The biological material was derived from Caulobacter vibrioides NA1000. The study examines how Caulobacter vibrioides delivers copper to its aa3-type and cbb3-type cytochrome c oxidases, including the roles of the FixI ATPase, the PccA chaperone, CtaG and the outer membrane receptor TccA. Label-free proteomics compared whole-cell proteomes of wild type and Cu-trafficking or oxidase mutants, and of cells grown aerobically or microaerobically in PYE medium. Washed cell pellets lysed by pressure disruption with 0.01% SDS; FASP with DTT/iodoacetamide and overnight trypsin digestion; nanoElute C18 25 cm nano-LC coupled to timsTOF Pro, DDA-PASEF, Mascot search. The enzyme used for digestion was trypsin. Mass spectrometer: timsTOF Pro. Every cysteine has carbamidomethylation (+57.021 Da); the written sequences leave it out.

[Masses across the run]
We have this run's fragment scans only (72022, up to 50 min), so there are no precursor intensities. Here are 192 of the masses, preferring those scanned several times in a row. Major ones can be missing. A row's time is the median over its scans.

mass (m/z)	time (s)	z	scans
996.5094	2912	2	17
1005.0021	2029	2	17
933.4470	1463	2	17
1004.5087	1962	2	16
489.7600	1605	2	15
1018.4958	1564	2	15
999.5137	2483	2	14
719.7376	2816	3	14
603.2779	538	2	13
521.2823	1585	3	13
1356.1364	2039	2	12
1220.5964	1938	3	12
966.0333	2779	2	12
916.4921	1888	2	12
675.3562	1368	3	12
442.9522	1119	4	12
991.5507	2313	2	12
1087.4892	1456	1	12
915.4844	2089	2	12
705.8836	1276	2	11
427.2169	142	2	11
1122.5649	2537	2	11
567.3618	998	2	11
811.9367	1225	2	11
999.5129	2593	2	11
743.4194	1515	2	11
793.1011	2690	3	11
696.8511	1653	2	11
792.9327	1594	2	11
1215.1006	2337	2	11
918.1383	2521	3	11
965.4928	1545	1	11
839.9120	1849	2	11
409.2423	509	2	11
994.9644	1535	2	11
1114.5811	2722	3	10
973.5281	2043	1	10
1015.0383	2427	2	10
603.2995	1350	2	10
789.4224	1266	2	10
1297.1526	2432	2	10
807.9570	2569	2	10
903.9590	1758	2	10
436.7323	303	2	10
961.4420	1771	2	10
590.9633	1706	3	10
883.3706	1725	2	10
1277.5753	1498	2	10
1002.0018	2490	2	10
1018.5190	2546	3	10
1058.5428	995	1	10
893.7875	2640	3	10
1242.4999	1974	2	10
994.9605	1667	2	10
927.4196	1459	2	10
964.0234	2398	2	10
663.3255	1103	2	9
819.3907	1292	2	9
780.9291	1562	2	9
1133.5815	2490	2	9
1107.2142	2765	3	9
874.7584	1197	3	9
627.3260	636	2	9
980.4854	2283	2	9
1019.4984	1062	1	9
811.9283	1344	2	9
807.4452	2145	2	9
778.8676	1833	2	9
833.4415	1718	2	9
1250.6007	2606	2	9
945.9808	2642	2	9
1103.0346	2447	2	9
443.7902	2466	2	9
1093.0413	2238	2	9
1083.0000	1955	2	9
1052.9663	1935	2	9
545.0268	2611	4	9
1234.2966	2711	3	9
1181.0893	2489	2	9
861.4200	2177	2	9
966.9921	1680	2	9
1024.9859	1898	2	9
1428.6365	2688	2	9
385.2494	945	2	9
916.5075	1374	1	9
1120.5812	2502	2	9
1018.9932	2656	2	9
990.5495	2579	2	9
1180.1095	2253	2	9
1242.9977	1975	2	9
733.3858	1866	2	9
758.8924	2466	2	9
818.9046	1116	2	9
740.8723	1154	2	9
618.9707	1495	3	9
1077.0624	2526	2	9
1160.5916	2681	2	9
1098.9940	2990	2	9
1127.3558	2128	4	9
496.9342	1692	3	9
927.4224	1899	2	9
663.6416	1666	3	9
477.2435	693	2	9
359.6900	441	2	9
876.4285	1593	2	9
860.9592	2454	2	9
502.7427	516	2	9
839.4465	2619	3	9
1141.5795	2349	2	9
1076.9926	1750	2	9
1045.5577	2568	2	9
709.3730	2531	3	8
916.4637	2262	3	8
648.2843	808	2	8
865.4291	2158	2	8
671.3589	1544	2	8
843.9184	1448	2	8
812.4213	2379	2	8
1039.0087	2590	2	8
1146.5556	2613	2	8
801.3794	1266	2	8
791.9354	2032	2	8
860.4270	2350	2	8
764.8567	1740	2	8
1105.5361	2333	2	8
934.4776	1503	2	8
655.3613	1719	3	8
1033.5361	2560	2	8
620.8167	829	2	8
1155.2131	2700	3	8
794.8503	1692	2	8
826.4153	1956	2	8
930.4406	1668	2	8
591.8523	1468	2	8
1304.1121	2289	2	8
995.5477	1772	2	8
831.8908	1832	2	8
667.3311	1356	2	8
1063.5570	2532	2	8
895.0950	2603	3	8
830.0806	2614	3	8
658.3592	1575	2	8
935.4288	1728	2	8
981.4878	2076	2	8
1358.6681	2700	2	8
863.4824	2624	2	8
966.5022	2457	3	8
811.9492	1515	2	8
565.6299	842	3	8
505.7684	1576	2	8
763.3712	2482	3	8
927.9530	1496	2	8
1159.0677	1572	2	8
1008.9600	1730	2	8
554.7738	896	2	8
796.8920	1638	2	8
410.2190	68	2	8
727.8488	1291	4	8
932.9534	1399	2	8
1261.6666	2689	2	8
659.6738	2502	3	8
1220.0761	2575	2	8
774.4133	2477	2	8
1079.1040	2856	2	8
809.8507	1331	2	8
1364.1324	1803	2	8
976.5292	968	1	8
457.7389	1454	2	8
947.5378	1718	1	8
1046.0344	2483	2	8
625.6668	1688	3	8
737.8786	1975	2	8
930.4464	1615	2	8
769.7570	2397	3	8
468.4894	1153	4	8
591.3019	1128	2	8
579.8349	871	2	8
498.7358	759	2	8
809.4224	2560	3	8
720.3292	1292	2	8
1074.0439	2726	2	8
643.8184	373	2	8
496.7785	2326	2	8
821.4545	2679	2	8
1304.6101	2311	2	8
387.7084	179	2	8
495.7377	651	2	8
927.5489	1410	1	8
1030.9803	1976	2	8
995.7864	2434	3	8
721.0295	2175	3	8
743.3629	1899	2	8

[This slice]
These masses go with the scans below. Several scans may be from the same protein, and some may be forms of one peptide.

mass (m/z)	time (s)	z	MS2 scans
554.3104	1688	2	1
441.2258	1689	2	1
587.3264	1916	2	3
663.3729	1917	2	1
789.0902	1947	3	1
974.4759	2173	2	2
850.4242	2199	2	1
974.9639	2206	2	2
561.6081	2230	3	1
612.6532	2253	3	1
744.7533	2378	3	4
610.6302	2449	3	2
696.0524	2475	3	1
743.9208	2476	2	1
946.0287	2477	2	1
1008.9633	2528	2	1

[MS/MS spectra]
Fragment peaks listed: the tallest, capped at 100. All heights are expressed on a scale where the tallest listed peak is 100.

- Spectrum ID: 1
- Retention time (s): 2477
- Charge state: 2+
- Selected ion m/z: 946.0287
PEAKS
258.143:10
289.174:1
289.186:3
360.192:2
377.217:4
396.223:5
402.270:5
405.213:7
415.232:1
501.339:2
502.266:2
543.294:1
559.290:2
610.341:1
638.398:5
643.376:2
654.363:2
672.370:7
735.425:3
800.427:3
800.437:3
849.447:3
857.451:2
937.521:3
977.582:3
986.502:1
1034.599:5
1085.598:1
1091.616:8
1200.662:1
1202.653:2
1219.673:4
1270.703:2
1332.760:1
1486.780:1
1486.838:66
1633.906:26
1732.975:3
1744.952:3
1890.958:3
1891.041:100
Ions assigned: y3 +AAK (289.186), y4 +I (402.270), y5 +V (501.339), y6 +H (638.398), y9 +PLE (977.582), y10 +G (1034.599), y11 +G (1091.616), y12 +Q (1219.673), y12++ (610.341), y13 +L (1332.760), y15 +PG (1486.838), y16 +F (1633.906), y17 +V (1732.975), b3 +SAV (258.143), b4 +F (405.213), b5 +P (502.266), b6 +G (559.290), b7 +L (672.370), b8 +Q (800.427), b9 +G (857.451), b18 (1744.952), y12-NH3 (1202.653), b7-H2O (654.363), a4 (377.217), parent-NH3++ (937.521), parent (1891.041), internal PGLQ (396.223), internal AVFP (415.232)
Candidate peptides:
1. SAVFPGLQGGPLEHVIAAK (confidence 99%)
From: Serine hydroxymethyltransferase (glyA, Q9A8J6)

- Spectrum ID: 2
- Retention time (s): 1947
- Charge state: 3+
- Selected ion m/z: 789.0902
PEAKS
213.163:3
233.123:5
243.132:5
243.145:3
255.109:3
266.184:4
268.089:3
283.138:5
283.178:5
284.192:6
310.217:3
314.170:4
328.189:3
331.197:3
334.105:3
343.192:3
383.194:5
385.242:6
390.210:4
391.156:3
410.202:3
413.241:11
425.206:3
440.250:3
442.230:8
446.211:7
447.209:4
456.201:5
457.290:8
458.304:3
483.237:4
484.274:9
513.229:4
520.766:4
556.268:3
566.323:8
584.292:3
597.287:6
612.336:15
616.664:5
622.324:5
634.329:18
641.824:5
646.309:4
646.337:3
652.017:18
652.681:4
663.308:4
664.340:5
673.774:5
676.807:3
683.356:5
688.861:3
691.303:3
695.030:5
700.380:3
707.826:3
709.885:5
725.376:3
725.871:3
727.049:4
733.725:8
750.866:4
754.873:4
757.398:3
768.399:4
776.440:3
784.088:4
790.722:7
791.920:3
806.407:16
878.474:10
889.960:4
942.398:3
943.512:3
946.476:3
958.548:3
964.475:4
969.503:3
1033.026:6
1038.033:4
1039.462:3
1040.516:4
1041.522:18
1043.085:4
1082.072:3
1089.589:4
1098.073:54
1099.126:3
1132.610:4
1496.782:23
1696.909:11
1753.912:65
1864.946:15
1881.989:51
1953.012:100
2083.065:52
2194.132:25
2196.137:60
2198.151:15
Ions assigned: y4 (457.290), y7 +EGY (806.407), y9 +YA (1040.516), y9++ (520.766), y11++ +NK (641.824), y13 +LT (1496.782), y15 +SI (1696.909), y16 +G (1753.912), y17 +Q (1881.989), y18 +A (1953.012), y19++ +E (1041.522), y20++ +L (1098.073), b3 +AVL (284.192), b4 +E (413.241), b5 +A (484.274), b6 +Q (612.336), y12-H2O++ (683.356), y17-NH3 (1864.946), y19-NH3++ (1033.026), b3-H2O (266.184), b18-NH3++ (946.476), a4 (385.242), internal LE (243.132), internal NK (243.145), internal PGK (283.178), internal LEA (314.170), internal LEAQ (442.230)
Candidate peptides:
1. AVLEAQGSILTNKYAEGYPGKR (confidence 99%)
From: Serine hydroxymethyltransferase (glyA, Q9A8J6)

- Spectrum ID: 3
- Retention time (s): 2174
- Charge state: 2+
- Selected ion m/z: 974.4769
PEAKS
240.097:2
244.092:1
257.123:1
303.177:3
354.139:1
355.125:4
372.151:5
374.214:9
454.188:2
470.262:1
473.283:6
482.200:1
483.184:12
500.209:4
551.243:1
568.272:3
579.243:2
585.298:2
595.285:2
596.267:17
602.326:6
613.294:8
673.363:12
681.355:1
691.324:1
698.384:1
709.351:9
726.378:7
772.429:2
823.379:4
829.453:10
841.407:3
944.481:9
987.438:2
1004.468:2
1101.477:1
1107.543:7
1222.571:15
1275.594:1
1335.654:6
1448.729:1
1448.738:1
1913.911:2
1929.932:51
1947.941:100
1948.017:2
Ions assigned: y2 +QR (303.177), y3 +A (374.214), y4 +V (473.283), y5 +E (602.326), y6 +A (673.363), y7 +V (772.429), y8 +G (829.453), y9 +D (944.481), y10 +Y (1107.543), y11 +D (1222.571), y12 +I (1335.654), y13 +L (1448.738), b2 +QQ (257.123), b3 +D (372.151), b4 +Q (500.209), b5 +L (613.294), b6 +I (726.378), b7 +D (841.407), b8 +Y (1004.468), b11 +DGV (1275.594), y5-NH3 (585.298), b2-NH3 (240.097), b3-H2O (354.139), b3-NH3 (355.125), b4-H2O (482.200), b4-NH3 (483.184), b5-H2O (595.285), b5-NH3 (596.267), b6-NH3 (709.351), b8-NH3 (987.438), b9-H2O (1101.477), a6 (698.384), parent (1947.941), internal QD (244.092), internal DQLI (470.262)
Candidate peptides:
1. QQDQLIDYDGVAEVAQR (confidence 99%)
From: Serine hydroxymethyltransferase (glyA, Q9A8J6)

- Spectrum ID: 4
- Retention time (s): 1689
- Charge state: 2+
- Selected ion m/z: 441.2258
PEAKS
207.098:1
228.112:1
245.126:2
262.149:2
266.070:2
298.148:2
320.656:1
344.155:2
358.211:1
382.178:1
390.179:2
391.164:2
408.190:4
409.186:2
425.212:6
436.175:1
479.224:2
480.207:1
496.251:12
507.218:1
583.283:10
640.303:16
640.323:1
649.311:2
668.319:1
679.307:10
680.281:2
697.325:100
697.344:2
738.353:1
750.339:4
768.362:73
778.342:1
Ions assigned: y2 +SR (262.149), y3 +Y (425.212), y4 +A (496.251), y5 +S (583.283), y6 +G (640.303), y6++ (320.656), y7 +G (697.325), y8 +A (768.362), y2-NH3 (245.126), y3-NH3 (408.190), y4-NH3 (479.224)
Candidate peptides:
1. IAGGSAYSR (confidence 99%)
From: Serine hydroxymethyltransferase (glyA, Q9A8J6)

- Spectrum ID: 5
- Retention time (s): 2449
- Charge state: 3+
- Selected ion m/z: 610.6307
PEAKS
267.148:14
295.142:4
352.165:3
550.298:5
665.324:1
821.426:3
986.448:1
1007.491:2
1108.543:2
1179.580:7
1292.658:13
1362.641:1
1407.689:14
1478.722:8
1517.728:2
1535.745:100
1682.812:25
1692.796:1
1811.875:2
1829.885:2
Ions assigned: y4 (550.298), y5 +D (665.324), y6 +R (821.426), y8 +AD (1007.491), y9 +T (1108.543), y10 +A (1179.580), y11 +L (1292.658), y12 +D (1407.689), y13 +A (1478.722), y14 +G (1535.745), y15 +F (1682.812), b2 +FF (295.142), b3 +G (352.165), y14-H2O (1517.728), a2 (267.148), parent (1829.885)
Candidate peptides:
1. FFGADLATADRDIFDR (confidence 99%)
From: Serine hydroxymethyltransferase (glyA, Q9A8J6)

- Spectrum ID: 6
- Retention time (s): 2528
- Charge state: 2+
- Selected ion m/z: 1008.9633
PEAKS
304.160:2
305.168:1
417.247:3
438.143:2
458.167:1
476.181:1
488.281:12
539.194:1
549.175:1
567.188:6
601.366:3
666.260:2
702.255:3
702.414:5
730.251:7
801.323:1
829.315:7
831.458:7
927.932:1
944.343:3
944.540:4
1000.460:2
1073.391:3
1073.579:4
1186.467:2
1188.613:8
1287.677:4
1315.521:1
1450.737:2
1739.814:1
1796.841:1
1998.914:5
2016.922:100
Ions assigned: y2 +ER (304.160), y3 +I (417.247), y4 +A (488.281), y5 +I (601.366), y6 +T (702.414), y7 +E (831.458), y8 +I (944.540), y9 +E (1073.579), y10 +D (1188.613), y11 +V (1287.677), y12 +Y (1450.737), y14 +CE (1739.814), y15 +G (1796.841), b4 (438.143), b5 +E (567.188), b6 +Y (730.251), b7 +V (829.315), b8 +D (944.343), b9 +E (1073.391), b10 +I (1186.467), b11 +E (1315.521), b5-H2O (549.175), a5 (539.194), a6 (702.255), a7 (801.323), parent-NH3++ (1000.460), parent (2016.922)
Candidate peptides:
1. YGGCEYVDEIETIAIER (confidence 99%)
From: Serine hydroxymethyltransferase (glyA, Q9A8J6)

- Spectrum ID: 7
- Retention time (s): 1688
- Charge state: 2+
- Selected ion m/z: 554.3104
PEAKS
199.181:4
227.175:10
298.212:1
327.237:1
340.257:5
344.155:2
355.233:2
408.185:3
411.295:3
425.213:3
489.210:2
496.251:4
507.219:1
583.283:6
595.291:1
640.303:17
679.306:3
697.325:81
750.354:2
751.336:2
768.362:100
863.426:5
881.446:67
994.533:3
Compared with scan 4, this peptide measures about 226.17 Da heavier. Recurring here: scan 4's y3, y4, y5, y6, y7 and y8.
Ions assigned: y3 +YSR (425.213), y4 +A (496.251), y5 +S (583.283), y6 +G (640.303), y7 +G (697.325), y8 +A (768.362), y9 +I (881.446), y10 +I (994.533), b2 +LI (227.175), b3 +I (340.257), b4 +A (411.295), y3-NH3 (408.185), y8-H2O (750.354), y8-NH3 (751.336), a2 (199.181), internal IIA (298.212), internal IIAG (355.233)
Candidate peptides:
1. LIIAGGSAYSR (confidence 99%)
From: Serine hydroxymethyltransferase (glyA, Q9A8J6)

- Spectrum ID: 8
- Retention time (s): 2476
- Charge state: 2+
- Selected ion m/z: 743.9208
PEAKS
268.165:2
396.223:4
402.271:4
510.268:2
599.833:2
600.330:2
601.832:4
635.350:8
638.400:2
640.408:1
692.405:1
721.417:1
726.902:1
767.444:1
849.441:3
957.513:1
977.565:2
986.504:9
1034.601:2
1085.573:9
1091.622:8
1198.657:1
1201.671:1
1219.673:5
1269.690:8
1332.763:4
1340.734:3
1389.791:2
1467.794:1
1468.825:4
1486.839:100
Relative to scan 1, this peptide measures about 404.22 Da lighter. Recurring here: scan 1's y4, y6, y10, y11, y12 and y13. Moved by the same mass: scan 1's b18 to 1340.734 (b14 here).
Ions assigned: y4 (402.271), y6 +HV (638.400), y7 +E (767.444), y10 +GPL (1034.601), y11 +G (1091.622), y12 +Q (1219.673), y13 +L (1332.763), y14 +G (1389.791), b3 +PGL (268.165), b4 +Q (396.223), b6 +GG (510.268), b9 +PLE (849.441), b10 +H (986.504), b11 +V (1085.573), b12 +I (1198.657), b12++ (599.833), b13 +A (1269.690), b13++ (635.350), b14 +A (1340.734), y12-H2O (1201.671), y12-NH3++ (601.832), parent (1486.839), b12++ M+1 (600.330)
Candidate peptides:
1. PGLQGGPLEHVIAAK (confidence 99%)
From: Serine hydroxymethyltransferase (glyA, Q9A8J6)

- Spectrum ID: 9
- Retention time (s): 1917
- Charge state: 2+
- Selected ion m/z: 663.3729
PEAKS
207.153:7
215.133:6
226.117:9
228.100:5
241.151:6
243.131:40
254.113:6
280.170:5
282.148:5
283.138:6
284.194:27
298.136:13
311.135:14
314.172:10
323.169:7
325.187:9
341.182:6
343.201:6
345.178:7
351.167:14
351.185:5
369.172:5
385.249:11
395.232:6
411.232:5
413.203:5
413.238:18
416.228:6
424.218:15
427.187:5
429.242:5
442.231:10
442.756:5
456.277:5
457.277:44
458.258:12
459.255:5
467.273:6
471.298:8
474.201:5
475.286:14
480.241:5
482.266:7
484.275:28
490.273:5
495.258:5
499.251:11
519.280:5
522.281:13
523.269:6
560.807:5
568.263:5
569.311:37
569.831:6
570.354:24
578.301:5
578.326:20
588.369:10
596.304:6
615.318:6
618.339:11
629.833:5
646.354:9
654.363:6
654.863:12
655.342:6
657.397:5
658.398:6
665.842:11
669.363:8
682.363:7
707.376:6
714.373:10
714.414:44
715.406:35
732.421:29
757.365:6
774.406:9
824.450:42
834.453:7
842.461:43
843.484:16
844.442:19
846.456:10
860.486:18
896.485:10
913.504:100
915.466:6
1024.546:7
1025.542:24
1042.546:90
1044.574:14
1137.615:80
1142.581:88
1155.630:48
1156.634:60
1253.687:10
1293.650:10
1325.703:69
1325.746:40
Against scan 2, the neutral mass is about 1039.52 Da lighter. The peaks in common include that scan's b3, b4 and b5. Moved by the same mass, divided by the ion's charge: scan 2's y15 to 657.397 (y6 here), y17 to 842.461 (y8 here), y18 to 913.504 (y9 here), y20++ to 578.326 (y11++ here).
Ions assigned: y4 (475.286), y5 +I (588.369), y6 +S[-18.0106] (657.397), y7 +G (714.414), y8 +Q (842.461), y9 +A (913.504), y10 +E (1042.546), y11 +L (1155.630), y11++ (578.326), b3 +AVL (284.194), b4 +E (413.238), b5 +A (484.275), b7 +QG (669.363), y3-NH3 (345.178), y4-H2O (457.277), y4-NH3 (458.258), y5-H2O (570.354), y8-H2O (824.450), y9-NH3 (896.485), y10-H2O (1024.546), y11-H2O (1137.615), y11-H2O++ (569.311), b4-H2O (395.232), a5 (456.277), parent-H2O++ (654.363), parent-NH3++ (654.863), internal LE (243.131), internal LEA (314.172), internal LEAQ (442.231), y11 M+1 (1156.634)
Candidate peptides:
1. AVLEAQGS[-18.0106]ILTNK (confidence 80%)
From: Serine hydroxymethyltransferase (glyA, Q9A8J6), if the peptide is right

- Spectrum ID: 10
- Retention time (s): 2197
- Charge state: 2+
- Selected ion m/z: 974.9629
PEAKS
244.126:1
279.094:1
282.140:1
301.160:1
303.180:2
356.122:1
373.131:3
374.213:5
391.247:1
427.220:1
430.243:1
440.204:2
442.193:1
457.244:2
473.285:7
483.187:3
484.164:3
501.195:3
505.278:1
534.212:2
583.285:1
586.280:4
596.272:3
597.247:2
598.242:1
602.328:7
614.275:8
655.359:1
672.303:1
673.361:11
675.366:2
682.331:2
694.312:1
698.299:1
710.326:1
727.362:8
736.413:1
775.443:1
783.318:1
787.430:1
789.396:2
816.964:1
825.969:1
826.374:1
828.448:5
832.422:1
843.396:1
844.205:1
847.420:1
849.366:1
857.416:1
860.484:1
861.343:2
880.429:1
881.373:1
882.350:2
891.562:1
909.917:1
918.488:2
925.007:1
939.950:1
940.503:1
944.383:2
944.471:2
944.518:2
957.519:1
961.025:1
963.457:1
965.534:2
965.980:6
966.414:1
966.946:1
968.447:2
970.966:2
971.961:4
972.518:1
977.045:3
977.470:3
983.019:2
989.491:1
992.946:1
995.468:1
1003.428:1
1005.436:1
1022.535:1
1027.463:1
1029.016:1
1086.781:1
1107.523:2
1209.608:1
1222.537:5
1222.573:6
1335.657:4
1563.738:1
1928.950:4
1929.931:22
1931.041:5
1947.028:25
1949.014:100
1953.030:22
Compared with scan 3, this peptide measures about 0.97 Da heavier. Shared peaks include that scan's y3, y4, y5, y6, y9, y10, y11 and y12. Shifted by that mass: scan 3's b3 to 373.131, b5 to 614.275, b6 to 727.362, b8 to 1005.436.
Ions assigned: y2 +QR (303.180), y3 +A (374.213), y4 +V (473.285), y5 +E (602.328), y6 +A (673.361), y9 +DGV (944.471), y10 +Y (1107.523), y11 +D (1222.573), y12 +I (1335.657), b3 +QQ[+0.9840]D (373.131), b4 +Q (501.195), b5 +L (614.275), b6 +I (727.362), b8 +DY (1005.436), y6-H2O (655.359), b4-H2O (483.187), b4-NH3 (484.164), b5-H2O (596.272), b5-NH3 (597.247), b6-NH3 (710.326), a5 (586.280), parent-H2O++ (965.980)
Candidate peptides:
1. QQ[+0.9840]DQLIDYDGVAEVAQR (confidence 70%)
2. Q[+0.9840]QDQLIDYDGVAEVAQR (confidence 15%)
3. QQDQ[+0.9840]LIDYDGVAEVAQR (confidence 10%)
Positional isomers that this scan does not fully resolve.
From: Serine hydroxymethyltransferase (glyA, Q9A8J6)

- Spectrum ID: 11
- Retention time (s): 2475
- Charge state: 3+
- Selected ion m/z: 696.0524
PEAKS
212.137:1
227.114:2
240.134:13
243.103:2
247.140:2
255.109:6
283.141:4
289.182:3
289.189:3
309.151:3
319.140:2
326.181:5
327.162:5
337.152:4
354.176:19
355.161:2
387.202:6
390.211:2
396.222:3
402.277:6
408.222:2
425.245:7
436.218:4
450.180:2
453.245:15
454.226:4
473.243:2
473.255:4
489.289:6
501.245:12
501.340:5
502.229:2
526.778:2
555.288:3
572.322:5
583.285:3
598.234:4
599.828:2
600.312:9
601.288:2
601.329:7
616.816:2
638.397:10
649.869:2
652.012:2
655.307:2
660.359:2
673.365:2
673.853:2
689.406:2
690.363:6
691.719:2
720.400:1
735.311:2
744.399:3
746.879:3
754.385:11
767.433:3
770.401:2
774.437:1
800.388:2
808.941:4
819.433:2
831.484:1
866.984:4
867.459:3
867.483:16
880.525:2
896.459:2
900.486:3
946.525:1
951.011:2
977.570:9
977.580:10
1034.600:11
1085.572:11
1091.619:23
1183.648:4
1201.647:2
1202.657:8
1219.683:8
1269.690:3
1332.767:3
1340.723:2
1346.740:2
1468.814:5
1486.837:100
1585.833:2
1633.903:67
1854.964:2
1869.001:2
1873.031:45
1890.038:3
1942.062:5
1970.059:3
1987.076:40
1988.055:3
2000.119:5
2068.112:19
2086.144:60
Relative to scan 1, this peptide measures about 195.09 Da heavier. Shared peaks include that scan's y6, y9, y10, y11, y12, y13, y15 and y16. Shifted by that mass: scan 1's b3 to 453.245 (b5 here), b4 to 600.312 (b6 here), b6 to 754.385 (b8 here).
Ions assigned: y3 +AAK (289.189), y4 +I (402.277), y5 +V (501.340), y6 +H (638.397), y7 +E (767.433), y8 +L (880.525), y9 +P (977.580), y9++ (489.289), y10 +G (1034.600), y11 +G (1091.619), y12 +Q (1219.683), y13 +L (1332.767), y15 +PG (1486.837), y16 +F (1633.903), y17++ +V (866.984), y19 +S[-18.0106]A (1873.031), y20 +N (1987.076), b3 +VNS[-18.0106] (283.141), b4 +A (354.176), b5 +V (453.245), b6 +F (600.312), b8 +PG (754.385), b9 +L (867.483), b16 (1585.833), b19 +VIA (1869.001), y12-NH3 (1202.657), y12-H2O++ (601.329), y15-H2O (1468.814), y16-NH3++ (808.941), y20-NH3 (1970.059), b4-NH3 (337.152), b5-NH3 (436.218), b6-NH3 (583.285), a4 (326.181), a6 (572.322), parent (2086.144), internal S[-18.0106]AV (240.134), internal NS[-18.0106]A (255.109), internal S[-18.0106]AVF (387.202), internal PGLQ (396.222)
Candidate peptides:
1. VNS[-18.0106]AVFPGLQGGPLEHVIAAK (confidence 85%)
From: Serine hydroxymethyltransferase (glyA, Q9A8J6)

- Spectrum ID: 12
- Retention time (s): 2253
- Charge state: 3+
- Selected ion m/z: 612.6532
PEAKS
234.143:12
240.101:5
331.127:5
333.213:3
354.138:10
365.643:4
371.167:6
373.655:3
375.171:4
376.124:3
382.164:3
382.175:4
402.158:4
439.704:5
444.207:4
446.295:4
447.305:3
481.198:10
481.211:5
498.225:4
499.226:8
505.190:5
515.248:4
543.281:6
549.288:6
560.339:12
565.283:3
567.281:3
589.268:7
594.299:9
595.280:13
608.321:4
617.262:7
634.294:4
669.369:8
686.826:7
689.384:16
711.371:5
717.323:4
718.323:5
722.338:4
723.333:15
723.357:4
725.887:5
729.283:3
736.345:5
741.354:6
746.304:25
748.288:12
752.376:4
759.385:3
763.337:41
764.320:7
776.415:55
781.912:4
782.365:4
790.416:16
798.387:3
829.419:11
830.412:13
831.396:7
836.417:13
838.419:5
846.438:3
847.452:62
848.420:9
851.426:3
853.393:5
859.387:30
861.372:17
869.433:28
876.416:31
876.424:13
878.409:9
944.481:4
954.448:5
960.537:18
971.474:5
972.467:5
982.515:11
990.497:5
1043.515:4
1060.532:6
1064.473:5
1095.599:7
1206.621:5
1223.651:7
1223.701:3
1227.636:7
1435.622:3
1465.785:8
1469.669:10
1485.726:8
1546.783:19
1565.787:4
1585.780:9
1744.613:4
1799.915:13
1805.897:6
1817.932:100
Ions assigned: y2 +SK (234.143), y3 +V (333.213), y4 +I (446.295), y5 +N (560.339), y6 +E (689.384), y7 +S (776.415), y8 +A (847.452), y9 +I (960.537), y12++ +IE[+21.9819]L (669.369), y13 +Q (1465.785), y14++ +N (790.416), b3 +QQN (371.167), b4 +Q (499.226), b6 +IE[+21.9819] (763.337), b7 +L (876.416), b9 +IA (1060.532), y7-NH3 (759.385), y11-H2O (1206.621), y14-NH3++ (781.912), b2-NH3 (240.101), b3-NH3 (354.138), b4-H2O (481.211), b5-H2O (594.299), b5-NH3 (595.280), b6-NH3 (746.304), b7-NH3 (859.387), b8-NH3 (972.467), b9-NH3 (1043.515), b13-H2O (1485.726), b14-NH3 (1585.780), a7 (848.420), internal SEN (331.127), internal SENI (444.207)
Candidate peptides:
1. QQNQIELIASENIVSK with a sodium ion in place of a proton (+21.982 Da) (unlocalised) (confidence 90%)
From: Serine hydroxymethyltransferase (glyA, Q9A8J6)

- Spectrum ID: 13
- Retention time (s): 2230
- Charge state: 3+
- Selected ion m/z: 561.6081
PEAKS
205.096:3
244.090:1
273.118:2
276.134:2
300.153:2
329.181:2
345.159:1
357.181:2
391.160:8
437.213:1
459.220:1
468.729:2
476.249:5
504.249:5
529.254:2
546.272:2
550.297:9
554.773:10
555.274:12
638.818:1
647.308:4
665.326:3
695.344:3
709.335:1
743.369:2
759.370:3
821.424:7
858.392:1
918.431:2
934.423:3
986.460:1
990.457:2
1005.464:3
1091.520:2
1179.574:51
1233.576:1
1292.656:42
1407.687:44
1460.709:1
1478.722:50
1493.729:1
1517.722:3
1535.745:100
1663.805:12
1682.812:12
Relative to scan 5, this peptide measures about 147.07 Da lighter. The peaks in common include that scan's y4, y5, y6, y10, y11, y12, y13 and y14. Shifted by that mass: scan 5's b3 to 205.096 (b2 here).
Ions assigned: y3 +FDR (437.213), y4 +I (550.297), y5 +D (665.326), y6 +R (821.424), y7++ +D (468.729), y9++ +TA (554.773), y10 +A (1179.574), y11 +L (1292.656), y12 +D (1407.687), y13 +A (1478.722), y14 +G (1535.745), b2 +FG (205.096), b3 +A (276.134), b4 +D (391.160), b5 +L (504.249), y2-NH3 (273.118), y5-H2O (647.308), y8-NH3 (990.457), y9-NH3 (1091.520), y12-H2O++ (695.344), y13-H2O (1460.709), y14-H2O (1517.722), y14-H2O++ (759.370), a5 (476.249), parent (1682.812), internal GAD (244.090), internal ADL (300.153), y9++ M+1 (555.274)
Candidate peptides:
1. FGADLATADRDIFDR (confidence 99%)
From: Serine hydroxymethyltransferase (glyA, Q9A8J6)

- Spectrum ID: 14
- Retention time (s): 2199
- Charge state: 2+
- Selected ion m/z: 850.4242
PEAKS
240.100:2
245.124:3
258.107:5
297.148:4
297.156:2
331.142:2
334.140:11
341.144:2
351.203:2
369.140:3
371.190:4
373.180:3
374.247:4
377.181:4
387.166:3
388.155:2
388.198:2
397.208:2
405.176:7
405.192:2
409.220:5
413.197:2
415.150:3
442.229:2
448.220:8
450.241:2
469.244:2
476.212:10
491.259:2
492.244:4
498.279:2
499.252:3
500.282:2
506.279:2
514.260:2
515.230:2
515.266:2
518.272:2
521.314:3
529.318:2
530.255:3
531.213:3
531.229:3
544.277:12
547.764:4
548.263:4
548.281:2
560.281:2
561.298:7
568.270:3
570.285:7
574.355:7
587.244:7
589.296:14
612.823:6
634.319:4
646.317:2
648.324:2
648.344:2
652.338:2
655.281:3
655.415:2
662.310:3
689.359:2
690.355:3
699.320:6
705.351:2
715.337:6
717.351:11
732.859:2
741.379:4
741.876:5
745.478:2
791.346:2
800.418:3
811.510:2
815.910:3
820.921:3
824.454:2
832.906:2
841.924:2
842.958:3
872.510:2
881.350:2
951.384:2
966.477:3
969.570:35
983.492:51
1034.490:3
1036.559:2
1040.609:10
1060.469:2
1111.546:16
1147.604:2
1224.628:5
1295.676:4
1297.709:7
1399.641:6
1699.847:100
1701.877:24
Ions assigned: y3 +YAR (409.220), y5 +KD (652.338), y8 +PSF (983.492), y8++ (492.244), y9 +Q (1111.546), y10 +L (1224.628), y10++ (612.823), y11 +A (1295.676), y11++ (648.344), y13++ +GE (741.379), b4 (405.176), b5 +A (476.212), b6 +L (589.296), b7 +Q (717.351), b12++ (646.317), y5-H2O (634.319), y8-NH3 (966.477), y9-NH3++ (547.764), y13-NH3++ (732.859), b4-H2O (387.166), a4 (377.181), a5 (448.220), a6 (561.298), a7 (689.359), parent-NH3++ (841.924), parent (1699.847), internal GEA (258.107), internal FGE (334.140), internal GEAL (371.190), internal EALQ (442.229), y9-NH3++ M+1 (548.263), y13++ M+1 (741.876)
Candidate peptides:
1. AFGEALQPSFKDYAR (confidence 99%)
From: Serine hydroxymethyltransferase (glyA, Q9A8J6)

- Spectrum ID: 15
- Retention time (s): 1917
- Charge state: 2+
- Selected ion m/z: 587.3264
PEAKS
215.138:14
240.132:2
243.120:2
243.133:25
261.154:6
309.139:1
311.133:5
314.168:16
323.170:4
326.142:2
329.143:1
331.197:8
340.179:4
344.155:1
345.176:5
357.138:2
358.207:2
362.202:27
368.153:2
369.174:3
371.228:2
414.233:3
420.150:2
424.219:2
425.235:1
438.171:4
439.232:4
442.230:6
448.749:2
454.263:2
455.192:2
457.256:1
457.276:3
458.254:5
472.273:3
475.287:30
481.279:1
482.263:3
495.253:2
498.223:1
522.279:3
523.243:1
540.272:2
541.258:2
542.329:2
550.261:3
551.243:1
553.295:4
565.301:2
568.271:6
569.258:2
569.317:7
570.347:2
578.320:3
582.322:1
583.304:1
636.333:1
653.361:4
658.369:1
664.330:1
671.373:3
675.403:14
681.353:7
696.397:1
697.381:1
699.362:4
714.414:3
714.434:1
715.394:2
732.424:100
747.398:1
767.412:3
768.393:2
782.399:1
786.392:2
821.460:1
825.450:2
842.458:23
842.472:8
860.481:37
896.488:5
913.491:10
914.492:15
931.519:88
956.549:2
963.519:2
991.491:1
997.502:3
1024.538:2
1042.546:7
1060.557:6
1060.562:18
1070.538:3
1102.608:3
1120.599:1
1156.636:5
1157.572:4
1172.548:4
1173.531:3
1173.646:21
Ions assigned: y2 +NK (261.154), y3 +T (362.202), y4 +L (475.287), y6 +SI (675.403), y7 +G (732.424), y8 +Q (860.481), y9 +A (931.519), y10 +E (1060.562), b2 +LE (243.133), b3 +A (314.168), b4 +Q (442.230), b7 +GSI (699.362), b9 +LT (913.491), y3-NH3 (345.176), y4-H2O (457.276), y4-NH3 (458.254), y6-NH3 (658.369), y7-H2O (714.414), y7-NH3 (715.394), y7-NH3++ (358.207), y8-H2O (842.472), y9-NH3 (914.492), y9-H2O++ (457.256), y10-H2O (1042.546), y10-NH3++ (522.279), b4-H2O (424.219), b6-H2O (568.271), b6-NH3 (569.258), b7-H2O (681.353), a2 (215.138), a4 (414.233), a7 (671.373), parent-H2O++ (578.320), parent (1173.646), internal EAQ-H2O (311.133), internal EAQ (329.143), internal AQGS (344.155), internal GSIL (371.228)
Candidate peptides:
1. LEAQGSILTNK (confidence 99%)
From: Serine hydroxymethyltransferase (glyA, Q9A8J6)

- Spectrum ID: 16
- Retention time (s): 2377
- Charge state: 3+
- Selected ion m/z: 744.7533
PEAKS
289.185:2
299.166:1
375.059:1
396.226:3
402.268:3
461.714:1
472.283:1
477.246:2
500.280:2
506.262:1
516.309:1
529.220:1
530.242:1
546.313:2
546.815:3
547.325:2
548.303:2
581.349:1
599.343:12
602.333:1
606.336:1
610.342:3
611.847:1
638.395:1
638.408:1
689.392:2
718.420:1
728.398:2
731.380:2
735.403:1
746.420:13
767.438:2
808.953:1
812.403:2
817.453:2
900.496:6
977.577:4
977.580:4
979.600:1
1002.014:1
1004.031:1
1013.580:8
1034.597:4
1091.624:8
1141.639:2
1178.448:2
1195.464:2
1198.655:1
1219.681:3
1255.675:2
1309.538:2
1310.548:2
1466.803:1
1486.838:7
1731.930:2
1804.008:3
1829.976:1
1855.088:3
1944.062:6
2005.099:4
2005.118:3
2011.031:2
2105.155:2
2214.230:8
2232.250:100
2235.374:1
Compared with scan 1, this peptide measures about 341.20 Da heavier. Shared peaks include scan 1's y4, y6, y9, y10, y11, y12, y12++ and y15. Moved by the same mass: scan 1's b3 to 599.343 (b6 here), b4 to 746.420 (b7 here), b6 to 900.496 (b9 here), b7 to 1013.580 (b10 here), b8 to 1141.639 (b11 here).
Ions assigned: y3 +AAK (289.185), y4 +I (402.268), y6 +HV (638.395), y7 +E (767.438), y9 +PL (977.577), y10 +G (1034.597), y11 +G (1091.624), y11++ (546.313), y12 +Q (1219.681), y12++ (610.342), y15 +PGL (1486.838), y16++ +F (817.453), y18 +AV (1804.008), y20 +NS (2005.099), b5 (500.280), b6 +V (599.343), b7 +F (746.420), b9 +PG (900.496), b10 +L (1013.580), b11 +Q (1141.639), b12 +G (1198.655), b13 +G (1255.675), b17 (1731.930), b19 +VI (1944.062), y15-NH3++ (735.403), y16-NH3++ (808.953), b6-H2O (581.349), b7-H2O (728.398), a5 (472.283), a7 (718.420), parent (2232.250), internal PGLQ (396.226), internal PLEH (477.246), internal PLEHVI (689.392), y11++ M+1 (546.815)
Candidate peptides:
1. KVNSAVFPGLQGGPLEHVIAAK (confidence 99%)
From: Serine hydroxymethyltransferase (glyA, Q9A8J6)

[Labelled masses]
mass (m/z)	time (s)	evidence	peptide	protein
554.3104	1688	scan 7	LIIAGGSAYSR	glyA
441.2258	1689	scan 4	IAGGSAYSR	glyA
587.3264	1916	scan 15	LEAQGSILTNK	glyA
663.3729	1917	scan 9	AVLEAQGS[-18.0106]ILTNK (uncertain)	glyA, if the peptide is right
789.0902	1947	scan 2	AVLEAQGSILTNKYAEGYPGKR	glyA
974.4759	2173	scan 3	QQDQLIDYDGVAEVAQR	glyA
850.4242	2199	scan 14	AFGEALQPSFKDYAR	glyA
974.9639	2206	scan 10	QQ[+0.9840]DQLIDYDGVAEVAQR (site uncertain)	glyA
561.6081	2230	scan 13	FGADLATADRDIFDR	glyA
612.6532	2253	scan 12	QQNQIELIASENIVSK with a sodium ion in place of a proton (+21.982 Da) (unlocalised)	glyA
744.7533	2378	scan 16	KVNSAVFPGLQGGPLEHVIAAK	glyA
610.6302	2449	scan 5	FFGADLATADRDIFDR	glyA
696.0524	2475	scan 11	VNS[-18.0106]AVFPGLQGGPLEHVIAAK	glyA
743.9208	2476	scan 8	PGLQGGPLEHVIAAK	glyA
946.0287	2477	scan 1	SAVFPGLQGGPLEHVIAAK	glyA
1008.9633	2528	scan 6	YGGCEYVDEIETIAIER	glyA

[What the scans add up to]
- Scans 1, 2, 3, 4, 5, 6, 7, 8, 10, 11, 12, 13, 14, 15 and 16: 14 peptides of Serine hydroxymethyltransferase (glyA, Q9A8J6). These scans cover residues 10-25, 33-70, 72-88, 156-172, 177-187, 257-278 and 281-295 of its 429 residues. Scan 9 may belong here too.